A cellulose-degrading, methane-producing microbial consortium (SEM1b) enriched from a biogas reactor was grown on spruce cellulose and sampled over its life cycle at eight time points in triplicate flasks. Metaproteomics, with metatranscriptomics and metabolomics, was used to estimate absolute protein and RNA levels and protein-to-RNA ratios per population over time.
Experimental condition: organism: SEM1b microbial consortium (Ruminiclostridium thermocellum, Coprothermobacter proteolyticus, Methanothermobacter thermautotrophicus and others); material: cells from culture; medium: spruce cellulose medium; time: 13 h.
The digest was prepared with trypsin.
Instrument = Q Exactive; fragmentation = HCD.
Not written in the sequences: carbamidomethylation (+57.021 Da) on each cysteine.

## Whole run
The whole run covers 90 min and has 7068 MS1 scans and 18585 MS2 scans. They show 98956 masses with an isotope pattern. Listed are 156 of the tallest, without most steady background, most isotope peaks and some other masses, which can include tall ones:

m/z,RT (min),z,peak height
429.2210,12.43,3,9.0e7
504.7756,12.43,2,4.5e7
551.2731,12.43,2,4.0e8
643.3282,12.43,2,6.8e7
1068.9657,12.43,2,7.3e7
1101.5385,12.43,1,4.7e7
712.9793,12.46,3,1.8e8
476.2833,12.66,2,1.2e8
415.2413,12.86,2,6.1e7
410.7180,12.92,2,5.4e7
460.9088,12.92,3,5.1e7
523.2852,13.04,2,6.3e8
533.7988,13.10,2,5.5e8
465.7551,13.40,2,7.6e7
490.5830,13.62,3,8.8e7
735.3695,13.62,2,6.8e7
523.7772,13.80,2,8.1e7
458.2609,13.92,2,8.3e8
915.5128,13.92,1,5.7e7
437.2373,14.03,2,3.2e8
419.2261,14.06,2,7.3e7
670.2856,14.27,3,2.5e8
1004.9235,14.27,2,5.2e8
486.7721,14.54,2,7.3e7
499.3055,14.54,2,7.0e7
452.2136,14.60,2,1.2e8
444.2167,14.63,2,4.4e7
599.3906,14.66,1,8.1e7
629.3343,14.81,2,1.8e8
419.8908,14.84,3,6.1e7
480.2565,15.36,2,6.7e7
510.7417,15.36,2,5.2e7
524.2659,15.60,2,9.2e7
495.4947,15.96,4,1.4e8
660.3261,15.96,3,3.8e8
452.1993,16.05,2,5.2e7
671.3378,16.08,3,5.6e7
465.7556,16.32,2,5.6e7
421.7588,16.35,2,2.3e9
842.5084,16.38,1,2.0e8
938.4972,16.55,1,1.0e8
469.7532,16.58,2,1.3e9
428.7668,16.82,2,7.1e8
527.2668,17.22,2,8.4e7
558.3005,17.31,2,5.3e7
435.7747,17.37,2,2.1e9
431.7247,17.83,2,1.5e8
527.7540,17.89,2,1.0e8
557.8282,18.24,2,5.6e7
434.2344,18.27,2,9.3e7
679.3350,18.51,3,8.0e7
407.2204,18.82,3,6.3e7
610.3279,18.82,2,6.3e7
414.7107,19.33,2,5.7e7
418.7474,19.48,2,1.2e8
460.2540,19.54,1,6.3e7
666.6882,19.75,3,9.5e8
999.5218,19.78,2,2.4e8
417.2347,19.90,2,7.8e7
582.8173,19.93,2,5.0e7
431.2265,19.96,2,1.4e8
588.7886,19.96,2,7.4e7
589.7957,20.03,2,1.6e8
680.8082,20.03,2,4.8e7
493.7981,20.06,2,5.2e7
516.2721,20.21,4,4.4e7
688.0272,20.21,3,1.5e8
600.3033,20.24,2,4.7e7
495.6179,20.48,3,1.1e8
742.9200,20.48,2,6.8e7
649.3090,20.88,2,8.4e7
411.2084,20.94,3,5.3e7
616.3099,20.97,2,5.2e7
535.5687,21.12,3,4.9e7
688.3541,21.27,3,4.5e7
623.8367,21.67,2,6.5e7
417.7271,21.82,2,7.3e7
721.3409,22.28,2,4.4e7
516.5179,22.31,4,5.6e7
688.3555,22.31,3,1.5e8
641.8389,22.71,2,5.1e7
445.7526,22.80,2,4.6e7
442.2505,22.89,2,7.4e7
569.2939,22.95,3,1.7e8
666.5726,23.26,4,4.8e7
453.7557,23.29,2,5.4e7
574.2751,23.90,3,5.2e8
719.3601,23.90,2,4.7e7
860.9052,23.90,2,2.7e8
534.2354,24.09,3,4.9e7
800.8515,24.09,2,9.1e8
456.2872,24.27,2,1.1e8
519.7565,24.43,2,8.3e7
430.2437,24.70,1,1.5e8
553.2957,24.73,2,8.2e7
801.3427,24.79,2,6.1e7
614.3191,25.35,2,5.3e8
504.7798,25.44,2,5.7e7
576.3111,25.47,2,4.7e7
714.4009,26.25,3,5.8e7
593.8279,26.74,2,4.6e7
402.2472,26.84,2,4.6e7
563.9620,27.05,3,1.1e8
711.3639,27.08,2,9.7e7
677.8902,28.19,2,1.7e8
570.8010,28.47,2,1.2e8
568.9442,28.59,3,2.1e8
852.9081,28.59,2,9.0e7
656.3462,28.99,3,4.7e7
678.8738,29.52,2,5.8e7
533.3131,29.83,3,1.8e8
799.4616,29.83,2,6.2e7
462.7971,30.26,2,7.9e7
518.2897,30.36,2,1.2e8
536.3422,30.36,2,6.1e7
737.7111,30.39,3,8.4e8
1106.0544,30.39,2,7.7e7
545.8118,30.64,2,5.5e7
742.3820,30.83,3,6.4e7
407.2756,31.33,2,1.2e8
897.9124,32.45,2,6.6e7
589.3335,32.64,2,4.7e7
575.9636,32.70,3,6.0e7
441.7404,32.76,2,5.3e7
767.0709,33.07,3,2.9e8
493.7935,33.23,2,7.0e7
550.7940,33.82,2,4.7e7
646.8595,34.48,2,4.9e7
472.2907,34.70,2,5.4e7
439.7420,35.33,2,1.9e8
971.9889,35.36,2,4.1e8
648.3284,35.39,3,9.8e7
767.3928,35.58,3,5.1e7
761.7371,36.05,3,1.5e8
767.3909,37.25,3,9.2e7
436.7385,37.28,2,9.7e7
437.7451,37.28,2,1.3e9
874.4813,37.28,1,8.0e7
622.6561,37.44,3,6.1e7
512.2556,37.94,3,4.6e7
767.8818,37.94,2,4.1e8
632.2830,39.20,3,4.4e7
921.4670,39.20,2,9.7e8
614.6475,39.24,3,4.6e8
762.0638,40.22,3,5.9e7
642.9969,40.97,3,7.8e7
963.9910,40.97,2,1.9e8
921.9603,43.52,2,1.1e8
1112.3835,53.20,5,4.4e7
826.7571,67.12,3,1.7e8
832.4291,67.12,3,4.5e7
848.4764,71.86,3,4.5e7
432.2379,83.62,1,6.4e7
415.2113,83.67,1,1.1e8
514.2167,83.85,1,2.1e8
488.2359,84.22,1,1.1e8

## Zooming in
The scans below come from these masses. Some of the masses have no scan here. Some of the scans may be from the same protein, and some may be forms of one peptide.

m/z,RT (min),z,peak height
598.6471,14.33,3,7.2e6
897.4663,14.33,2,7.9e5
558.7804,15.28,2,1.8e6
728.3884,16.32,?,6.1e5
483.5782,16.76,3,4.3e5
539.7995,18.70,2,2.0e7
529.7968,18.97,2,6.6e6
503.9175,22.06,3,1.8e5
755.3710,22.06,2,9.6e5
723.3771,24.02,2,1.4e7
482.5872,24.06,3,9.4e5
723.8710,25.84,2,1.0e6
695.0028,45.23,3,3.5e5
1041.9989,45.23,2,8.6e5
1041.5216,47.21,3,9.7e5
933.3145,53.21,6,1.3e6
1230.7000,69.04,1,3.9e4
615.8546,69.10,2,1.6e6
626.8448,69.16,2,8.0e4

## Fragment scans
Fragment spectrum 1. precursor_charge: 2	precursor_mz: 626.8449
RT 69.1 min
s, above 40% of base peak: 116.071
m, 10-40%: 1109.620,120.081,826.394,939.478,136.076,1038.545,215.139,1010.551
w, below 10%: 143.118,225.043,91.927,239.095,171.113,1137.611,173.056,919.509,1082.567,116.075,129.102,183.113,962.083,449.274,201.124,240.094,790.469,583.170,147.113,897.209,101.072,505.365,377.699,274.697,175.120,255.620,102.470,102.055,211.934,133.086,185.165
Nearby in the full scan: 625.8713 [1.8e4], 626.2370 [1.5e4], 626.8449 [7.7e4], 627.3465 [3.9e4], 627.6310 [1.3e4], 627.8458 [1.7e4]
Interpreted peaks: 116.071 (y1), 1109.620 (a10), 826.394 (b7), 939.478 (b8), 136.076 (immonium Y), 1038.545 (b9), 215.139 (y2), 1010.551 (a9), 143.118 (a2), 171.113 (b2), 1137.611 (b10), 919.509 (y8), 1082.567 (y9), 790.469 (y7), 102.055 (immonium E)
Candidate sequences:
- AVYEILDIVVP with a sodium ion in place of a proton (+21.982 Da); the site is not settled (confidence 0.90)

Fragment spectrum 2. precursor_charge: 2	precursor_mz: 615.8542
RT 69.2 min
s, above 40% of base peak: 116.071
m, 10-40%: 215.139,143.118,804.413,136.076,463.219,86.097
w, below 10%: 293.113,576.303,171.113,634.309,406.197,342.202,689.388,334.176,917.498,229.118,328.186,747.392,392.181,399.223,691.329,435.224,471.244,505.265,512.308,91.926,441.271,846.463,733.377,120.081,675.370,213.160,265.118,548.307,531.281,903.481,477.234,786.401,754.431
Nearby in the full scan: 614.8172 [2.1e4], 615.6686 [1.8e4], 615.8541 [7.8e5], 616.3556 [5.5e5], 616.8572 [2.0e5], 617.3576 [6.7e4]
Compared with scan 1, this peptide measures about 21.98 Da lighter. Recurring here: scan 1's b2, y1 and y2. Shifted by that mass: that scan's b7 to 804.413, b8 to 917.498.
Interpreted peaks: 116.071 (y1), 215.139 (y2), 143.118 (a2), 804.413 (b7), 136.076 (immonium Y), 463.219 (b4), 86.097 (immonium L/I), 293.113 (int(YE)), 576.303 (b5), 171.113 (b2), 406.197 (int(YEI)), 342.202 (int(ILD)), 689.388 (b6), 334.176 (b3), 917.498 (b8), 229.118 (int(LD)), 328.186 (int(DIV)), 392.181 (int(VYE)), 435.224 (a4), 471.244 (int(EILD)), 505.265 (int(VYEI)), 441.271 (int(LDIV)), 213.160 (int(IV)), 265.118 (int(YE-CO)), 548.307 (a5), 786.401 (b7-H2O)
Candidate sequences:
- AVYEILDIVVP (confidence 0.99)

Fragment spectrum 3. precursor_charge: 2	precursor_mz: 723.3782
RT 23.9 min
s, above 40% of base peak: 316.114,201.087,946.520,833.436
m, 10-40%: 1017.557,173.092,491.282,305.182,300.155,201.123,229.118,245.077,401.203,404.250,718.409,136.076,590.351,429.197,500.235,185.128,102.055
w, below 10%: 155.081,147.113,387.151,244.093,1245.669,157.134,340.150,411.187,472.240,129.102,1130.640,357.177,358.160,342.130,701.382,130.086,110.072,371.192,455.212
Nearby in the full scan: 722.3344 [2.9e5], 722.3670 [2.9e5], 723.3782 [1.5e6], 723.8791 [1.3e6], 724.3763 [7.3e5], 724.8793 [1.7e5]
Interpreted peaks: 316.114 (b3), 201.087 (b2), 946.520 (y9), 833.436 (y8), 1017.557 (y10), 173.092 (a2), 491.282 (y5), 305.182 (y3), 300.155 (int(DLA)), 201.123 (int(DL-CO)), 229.118 (int(DL)), 245.077 (int(ED)), 401.203 (a4), 404.250 (y4), 718.409 (y7), 590.351 (y6), 429.197 (b4), 500.235 (b5), 185.128 (int(LA)), 102.055 (immonium E), 147.113 (y1), 244.093 (int(DQ)), 1245.669 (y12), 157.134 (int(LA-CO)), 340.150 (int(EDL-H2O)), 411.187 (b4-H2O), 472.240 (a5), 129.102 (y1-H2O), 1130.640 (y11), 357.177 (int(LDQ)), 358.160 (int(EDL)), 701.382 (y7-NH3), 130.086 (y1-NH3)
Candidate sequences:
- AEDLALDQVSVGTK (confidence 0.99)

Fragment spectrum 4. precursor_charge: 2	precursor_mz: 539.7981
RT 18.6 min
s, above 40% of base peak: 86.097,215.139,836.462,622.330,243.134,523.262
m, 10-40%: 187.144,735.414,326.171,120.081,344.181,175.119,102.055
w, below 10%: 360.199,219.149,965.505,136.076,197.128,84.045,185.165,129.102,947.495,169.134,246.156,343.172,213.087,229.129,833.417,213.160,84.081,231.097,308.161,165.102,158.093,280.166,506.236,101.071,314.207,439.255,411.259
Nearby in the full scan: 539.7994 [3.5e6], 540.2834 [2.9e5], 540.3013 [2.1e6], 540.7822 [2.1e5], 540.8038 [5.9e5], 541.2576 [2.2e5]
Interpreted peaks: 86.097 (immonium L/I), 215.139 (a2), 836.462 (y7), 622.330 (y5), 243.134 (b2), 523.262 (y4), 735.414 (y6), 326.171 (b3-H2O), 344.181 (b3), 175.119 (y1), 102.055 (immonium E), 360.199 (y3), 965.505 (y8), 136.076 (immonium Y), 84.045 (immonium E-H2O), 185.165 (int(LV-CO)), 947.495 (y8-H2O), 246.156 (y2), 343.172 (y3-NH3), 213.087 (int(ET-H2O)), 229.129 (y2-NH3), 213.160 (int(LV)), 231.097 (int(ET)), 158.093 (y1-NH3), 506.236 (y4-NH3), 314.207 (int(TLV)), 439.255 (b4-H2O)
Candidate sequences:
- LETLVYNAR (confidence 0.99)

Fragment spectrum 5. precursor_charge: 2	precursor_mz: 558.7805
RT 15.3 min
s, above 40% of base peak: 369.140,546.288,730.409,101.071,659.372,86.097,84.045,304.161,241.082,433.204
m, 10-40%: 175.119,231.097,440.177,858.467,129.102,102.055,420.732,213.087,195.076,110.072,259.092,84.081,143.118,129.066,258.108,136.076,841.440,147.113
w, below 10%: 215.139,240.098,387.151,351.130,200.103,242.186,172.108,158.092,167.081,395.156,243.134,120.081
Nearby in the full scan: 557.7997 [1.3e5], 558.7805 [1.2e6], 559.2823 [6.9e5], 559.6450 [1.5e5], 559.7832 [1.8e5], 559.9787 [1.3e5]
Interpreted peaks: 369.140 (b3-H2O), 546.288 (y4), 730.409 (y6), 101.071 (immonium Q), 659.372 (y5), 86.097 (immonium L/I), 84.045 (immonium E-H2O), 304.161 (y2), 241.082 (b2-H2O), 433.204 (y3), 175.119 (y1), 231.097 (a2), 440.177 (b4-H2O), 858.467 (y7), 102.055 (a1), 420.732 (y7-H2O^2), 259.092 (b2), 258.108 (int(EQ)), 841.440 (y7-NH3), 215.139 (int(LE-CO)), 240.098 (int(EQ-H2O)), 387.151 (b3), 200.103 (int(QA)), 172.108 (int(QA-CO)), 158.092 (y1-NH3), 243.134 (int(LE))
Candidate sequences:
- EEQALLEER (confidence 0.99)

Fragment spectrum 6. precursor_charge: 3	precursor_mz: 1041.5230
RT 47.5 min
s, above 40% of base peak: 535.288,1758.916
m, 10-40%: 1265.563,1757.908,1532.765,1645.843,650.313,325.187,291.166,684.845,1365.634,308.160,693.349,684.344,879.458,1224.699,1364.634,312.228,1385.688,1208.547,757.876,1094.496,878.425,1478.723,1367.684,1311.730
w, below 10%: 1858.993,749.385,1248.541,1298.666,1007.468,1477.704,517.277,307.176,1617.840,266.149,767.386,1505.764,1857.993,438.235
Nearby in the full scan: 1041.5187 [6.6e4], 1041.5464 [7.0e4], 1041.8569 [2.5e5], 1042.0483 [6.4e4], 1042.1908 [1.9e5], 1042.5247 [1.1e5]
Interpreted peaks: 535.288 (y5), 1758.916 (b16), 1265.563 (y12), 1532.765 (b14), 1645.843 (b15), 650.313 (y6), 291.166 (y3), 684.845 (b13-H2O^2 isotope), 1365.634 (y13 isotope), 693.349 (b13^2), 684.344 (b13-H2O^2), 1364.634 (y13), 312.228 (b3), 1385.688 (b13), 1208.547 (y11), 757.876 (b14-H2O^2), 1094.496 (y10), 878.425 (y8), 1367.684 (b13-H2O), 1858.993 (b17 isotope), 749.385 (y7), 1248.541 (y12-NH3), 1298.666 (b12), 1007.468 (y9), 1477.704 (y14), 517.277 (y5-H2O), 1617.840 (a15), 1857.993 (b17), 438.235 (y4)
Candidate sequences:
- VLVLDESAGREESFIIVGNSEEVDPFSGK (confidence 0.99)

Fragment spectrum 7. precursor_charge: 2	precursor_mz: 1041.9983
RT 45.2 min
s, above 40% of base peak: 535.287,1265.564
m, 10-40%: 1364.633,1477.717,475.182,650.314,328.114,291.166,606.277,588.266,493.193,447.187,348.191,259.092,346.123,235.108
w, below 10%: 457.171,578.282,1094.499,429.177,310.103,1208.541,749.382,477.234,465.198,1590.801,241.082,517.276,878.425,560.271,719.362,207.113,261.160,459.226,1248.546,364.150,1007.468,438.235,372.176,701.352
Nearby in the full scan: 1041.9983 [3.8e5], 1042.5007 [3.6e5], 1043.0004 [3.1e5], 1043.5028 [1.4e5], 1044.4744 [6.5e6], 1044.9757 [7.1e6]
Compared with scan 6, the neutral mass is about 1039.57 Da lighter. The peaks in common include scan 6's y7, y8, y9, y10, y11, y12, y13 and y14. Shifted by that mass: that scan's b13 to 346.123 (b3 here), b14 to 493.193 (b4 here), b15 to 606.277 (b5 here), b16 to 719.362 (b6 here).
Interpreted peaks: 535.287 (y5), 1265.564 (y12), 1364.633 (y13), 1477.717 (y14), 475.182 (b4-H2O), 650.314 (y6), 328.114 (b3-H2O), 291.166 (y3), 606.277 (b5), 588.266 (b5-H2O), 493.193 (b4), 447.187 (int(DPFS)), 348.191 (int(SFI)), 259.092 (b2), 346.123 (b3), 235.108 (int(SF)), 578.282 (a5), 1094.499 (y10), 1208.541 (y11), 749.382 (y7), 477.234 (int(ESFI)), 465.198 (a4), 1590.801 (y15), 241.082 (b2-H2O), 517.276 (y5-H2O), 878.425 (y8), 719.362 (b6), 207.113 (int(SF-CO)), 261.160 (int(FI)), 459.226 (int(VDPF)), 1248.546 (y12-NH3), 364.150 (int(ESF)), 1007.468 (y9), 438.235 (y4), 701.352 (b6-H2O)
Candidate sequences:
- EESFIIVGNSEEVDPFSGK (confidence 0.99)

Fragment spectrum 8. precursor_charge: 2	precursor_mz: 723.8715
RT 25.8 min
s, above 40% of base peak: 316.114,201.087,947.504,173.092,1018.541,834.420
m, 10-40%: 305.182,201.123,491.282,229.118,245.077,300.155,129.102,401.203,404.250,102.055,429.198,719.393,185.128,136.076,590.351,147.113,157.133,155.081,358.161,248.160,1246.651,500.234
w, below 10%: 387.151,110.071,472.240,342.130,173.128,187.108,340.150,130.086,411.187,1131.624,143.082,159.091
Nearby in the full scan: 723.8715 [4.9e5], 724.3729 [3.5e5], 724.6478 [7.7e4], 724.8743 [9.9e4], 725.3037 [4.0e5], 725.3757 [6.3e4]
Relative to scan 3, this peptide measures about 0.99 Da heavier. Shared peaks include that scan's b3, b4, b5, y1, y3, y4, y5 and y6. Shifted by that mass: that scan's y7 to 719.393, y8 to 834.420, y9 to 947.504, y10 to 1018.541, y11 to 1131.624.
Interpreted peaks: 316.114 (b3), 201.087 (b2), 947.504 (y9), 173.092 (a2), 1018.541 (y10), 834.420 (y8), 305.182 (y3), 201.123 (int(DL-CO)), 491.282 (y5), 229.118 (int(DL)), 245.077 (int(ED)), 300.155 (int(DLA)), 129.102 (y1-H2O), 401.203 (a4), 404.250 (y4), 102.055 (immonium E), 429.198 (b4), 719.393 (y7), 185.128 (int(LA)), 590.351 (y6), 147.113 (y1), 157.133 (int(LA-CO)), 358.161 (int(EDL)), 248.160 (y2), 1246.651 (y12), 500.234 (b5), 472.240 (a5), 187.108 (int(VS)), 340.150 (int(EDL-H2O)), 130.086 (y1-NH3), 411.187 (b4-H2O), 1131.624 (y11)
Candidate sequences:
- AEDLALDQ[+0.9840]VSVGTK (confidence 0.99)

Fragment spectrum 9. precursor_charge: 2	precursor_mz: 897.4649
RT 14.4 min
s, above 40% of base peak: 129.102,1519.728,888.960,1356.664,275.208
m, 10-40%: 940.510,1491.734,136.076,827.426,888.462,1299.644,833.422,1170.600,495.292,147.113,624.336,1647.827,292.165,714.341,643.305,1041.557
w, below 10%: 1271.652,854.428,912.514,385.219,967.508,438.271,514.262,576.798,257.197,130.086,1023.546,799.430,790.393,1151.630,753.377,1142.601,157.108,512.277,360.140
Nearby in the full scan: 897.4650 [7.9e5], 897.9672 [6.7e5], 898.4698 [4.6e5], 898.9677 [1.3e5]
Interpreted peaks: 129.102 (y1-H2O), 1519.728 (b13), 888.960 (precursor-NH3^2), 1356.664 (b12), 275.208 (y2), 940.510 (b8), 1491.734 (a13), 136.076 (immonium Y), 827.426 (b7), 888.462 (precursor-H2O^2), 1299.644 (b11), 1170.600 (b10), 495.292 (y4), 147.113 (y1), 624.336 (y5), 1647.827 (b14), 292.165 (int(YK)), 714.341 (b6), 643.305 (b5), 1041.557 (b9), 1271.652 (a11), 854.428 (y7), 912.514 (a8), 385.219 (b3), 967.508 (y8), 438.271 (y3), 514.262 (b4), 576.798 (b10-H2O^2), 257.197 (y2-H2O), 130.086 (y1-NH3), 1023.546 (b9-H2O), 799.430 (a7), 1151.630 (y10), 753.377 (y6), 1142.601 (a10), 512.277 (b9-H2O^2), 360.140 (int(TEE))
Candidate sequences:
- RVEEEAILTEEGYKK (confidence 0.99)

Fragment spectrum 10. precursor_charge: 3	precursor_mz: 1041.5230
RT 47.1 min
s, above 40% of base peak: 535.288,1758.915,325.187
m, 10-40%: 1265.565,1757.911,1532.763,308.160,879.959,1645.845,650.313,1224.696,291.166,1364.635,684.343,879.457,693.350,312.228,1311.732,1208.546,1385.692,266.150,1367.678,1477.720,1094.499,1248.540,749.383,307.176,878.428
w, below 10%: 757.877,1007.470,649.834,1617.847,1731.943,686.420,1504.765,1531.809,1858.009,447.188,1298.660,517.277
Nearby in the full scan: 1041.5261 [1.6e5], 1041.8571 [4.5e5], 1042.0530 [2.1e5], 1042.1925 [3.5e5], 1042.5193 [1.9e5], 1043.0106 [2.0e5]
The same precursor as scan 6 and at about the same time. The peaks in common include that scan's y7, y8, y9, y10, y11, y12, y13 and y14.
Interpreted peaks: 535.288 (y5), 1758.915 (b16), 1265.565 (y12), 1532.763 (b14), 1645.845 (b15), 650.313 (y6), 291.166 (y3), 1364.635 (y13), 684.343 (b13-H2O^2), 693.350 (b13^2), 312.228 (b3), 1208.546 (y11), 1385.692 (b13), 1367.678 (b13-H2O), 1477.720 (y14), 1094.499 (y10), 1248.540 (y12-NH3), 749.383 (y7), 878.428 (y8), 757.877 (b14-H2O^2), 1007.470 (y9), 649.834 (b12^2), 1617.847 (a15), 1504.765 (a14), 1858.009 (b17), 447.188 (int(DPFS)), 1298.660 (b12), 517.277 (y5-H2O)
Candidate sequences:
- VLVLDESAGREESFIIVGNSEEVDPFSGK (confidence 0.99)

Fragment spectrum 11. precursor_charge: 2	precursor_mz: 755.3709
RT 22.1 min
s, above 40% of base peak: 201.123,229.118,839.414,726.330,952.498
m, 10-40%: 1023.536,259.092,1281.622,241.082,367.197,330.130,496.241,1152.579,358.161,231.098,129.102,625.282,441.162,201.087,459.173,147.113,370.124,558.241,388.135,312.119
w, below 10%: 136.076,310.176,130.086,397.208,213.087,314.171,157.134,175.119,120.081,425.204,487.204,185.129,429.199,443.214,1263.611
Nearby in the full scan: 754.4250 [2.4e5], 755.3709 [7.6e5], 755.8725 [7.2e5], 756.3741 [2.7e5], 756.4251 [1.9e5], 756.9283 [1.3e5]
Interpreted peaks: 201.123 (a2), 229.118 (b2), 839.414 (y7), 726.330 (y6), 952.498 (y8), 1023.536 (y9), 259.092 (int(EE)), 1281.622 (y11), 241.082 (int(EE-H2O)), 367.197 (y3), 330.130 (int(EEA)), 496.241 (y4), 1152.579 (y10), 358.161 (b3), 231.098 (int(TE)), 129.102 (y1-H2O), 625.282 (y5), 201.087 (int(EA)), 459.173 (int(EEEA)), 147.113 (y1), 370.124 (int(EEE-H2O)), 558.241 (b5), 388.135 (int(EEE)), 312.119 (int(EEA-H2O)), 136.076 (immonium Y), 310.176 (y2), 130.086 (y1-NH3), 213.087 (int(TE-H2O)), 314.171 (int(EAI)), 157.134 (int(AI-CO)), 487.204 (b4), 185.129 (int(AI)), 443.214 (int(EEAI)), 1263.611 (y11-H2O)
Candidate sequences:
- VEEEAILTEEGYK (confidence 0.99)

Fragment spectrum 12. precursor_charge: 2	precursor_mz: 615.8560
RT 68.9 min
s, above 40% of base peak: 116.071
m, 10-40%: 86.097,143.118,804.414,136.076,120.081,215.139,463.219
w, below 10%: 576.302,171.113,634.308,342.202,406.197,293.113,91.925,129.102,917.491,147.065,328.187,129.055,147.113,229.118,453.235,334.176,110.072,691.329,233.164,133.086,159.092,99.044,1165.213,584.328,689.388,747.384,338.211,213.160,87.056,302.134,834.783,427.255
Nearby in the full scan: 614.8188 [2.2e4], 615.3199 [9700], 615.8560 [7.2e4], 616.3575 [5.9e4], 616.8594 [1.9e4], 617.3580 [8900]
The same precursor as scan 2 and at about the same time. Recurring here: that scan's b3, b4, b5, b6, b7, b8, y1 and y2.
Interpreted peaks: 116.071 (y1), 86.097 (immonium L/I), 143.118 (a2), 804.414 (b7), 136.076 (immonium Y), 215.139 (y2), 463.219 (b4), 576.302 (b5), 171.113 (b2), 342.202 (int(ILD)), 406.197 (int(YEI)), 293.113 (int(YE)), 917.491 (b8), 328.187 (int(DIV)), 229.118 (int(LD)), 334.176 (b3), 689.388 (b6), 213.160 (int(IV)), 427.255 (int(DIVV))
Candidate sequences:
- AVYEILDIVVP (confidence 0.99)

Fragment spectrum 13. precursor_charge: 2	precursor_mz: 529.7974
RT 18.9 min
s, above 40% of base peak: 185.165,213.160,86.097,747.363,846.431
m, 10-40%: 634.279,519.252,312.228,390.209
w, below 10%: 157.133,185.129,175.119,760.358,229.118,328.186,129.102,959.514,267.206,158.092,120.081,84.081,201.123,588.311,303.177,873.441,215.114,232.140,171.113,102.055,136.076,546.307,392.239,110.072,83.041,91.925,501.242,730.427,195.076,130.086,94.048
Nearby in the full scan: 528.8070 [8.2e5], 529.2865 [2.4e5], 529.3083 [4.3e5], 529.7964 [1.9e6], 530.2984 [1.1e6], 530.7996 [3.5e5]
Interpreted peaks: 185.165 (a2), 213.160 (b2), 86.097 (immonium L/I), 747.363 (y7), 846.431 (y8), 634.279 (y6), 519.252 (y5), 312.228 (b3), 390.209 (y4), 175.119 (y1), 229.118 (int(LD)), 328.186 (int(VLD)), 959.514 (y9), 158.092 (y1-NH3), 201.123 (int(LD-CO)), 303.177 (y3), 215.114 (y2-NH3), 232.140 (y2), 102.055 (immonium E), 501.242 (y5-H2O)
Candidate sequences:
- VLVLDESAGR (confidence 0.99)

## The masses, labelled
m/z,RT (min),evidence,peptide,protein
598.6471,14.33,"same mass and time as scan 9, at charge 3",RVEEEAILTEEGYKK,greA
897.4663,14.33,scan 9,RVEEEAILTEEGYKK,greA
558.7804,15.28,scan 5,EEQALLEER,greA
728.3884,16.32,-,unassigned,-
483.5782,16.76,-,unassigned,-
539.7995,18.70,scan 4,LETLVYNAR,greA
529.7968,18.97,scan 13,VLVLDESAGR,greA
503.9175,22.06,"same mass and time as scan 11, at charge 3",VEEEAILTEEGYK,greA
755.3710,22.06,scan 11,VEEEAILTEEGYK,greA
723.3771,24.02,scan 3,AEDLALDQVSVGTK,greA
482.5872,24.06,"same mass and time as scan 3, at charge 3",AEDLALDQVSVGTK,greA
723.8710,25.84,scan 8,AEDLALDQ[+0.9840]VSVGTK,greA
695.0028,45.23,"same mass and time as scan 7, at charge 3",EESFIIVGNSEEVDPFSGK,greA
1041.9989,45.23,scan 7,EESFIIVGNSEEVDPFSGK,greA
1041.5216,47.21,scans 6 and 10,VLVLDESAGREESFIIVGNSEEVDPFSGK,greA
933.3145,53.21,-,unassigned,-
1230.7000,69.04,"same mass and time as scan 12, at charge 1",AVYEILDIVVP,greA
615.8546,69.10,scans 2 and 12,AVYEILDIVVP,greA
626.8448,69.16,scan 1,AVYEILDIVVP + a sodium ion in place of a proton (+21.982 Da) (site open),greA

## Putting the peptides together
- Scans 1, 2, 3, 4, 5, 6, 7, 8, 9, 10, 11, 12 and 13: 9 peptides of Transcription elongation factor GreA (greA, B5Y9H5, Coprothermobacter proteolyticus). These scans cover residues 3-17, 57-65, 69-77, 81-123 and 153-163 of its 163 residues.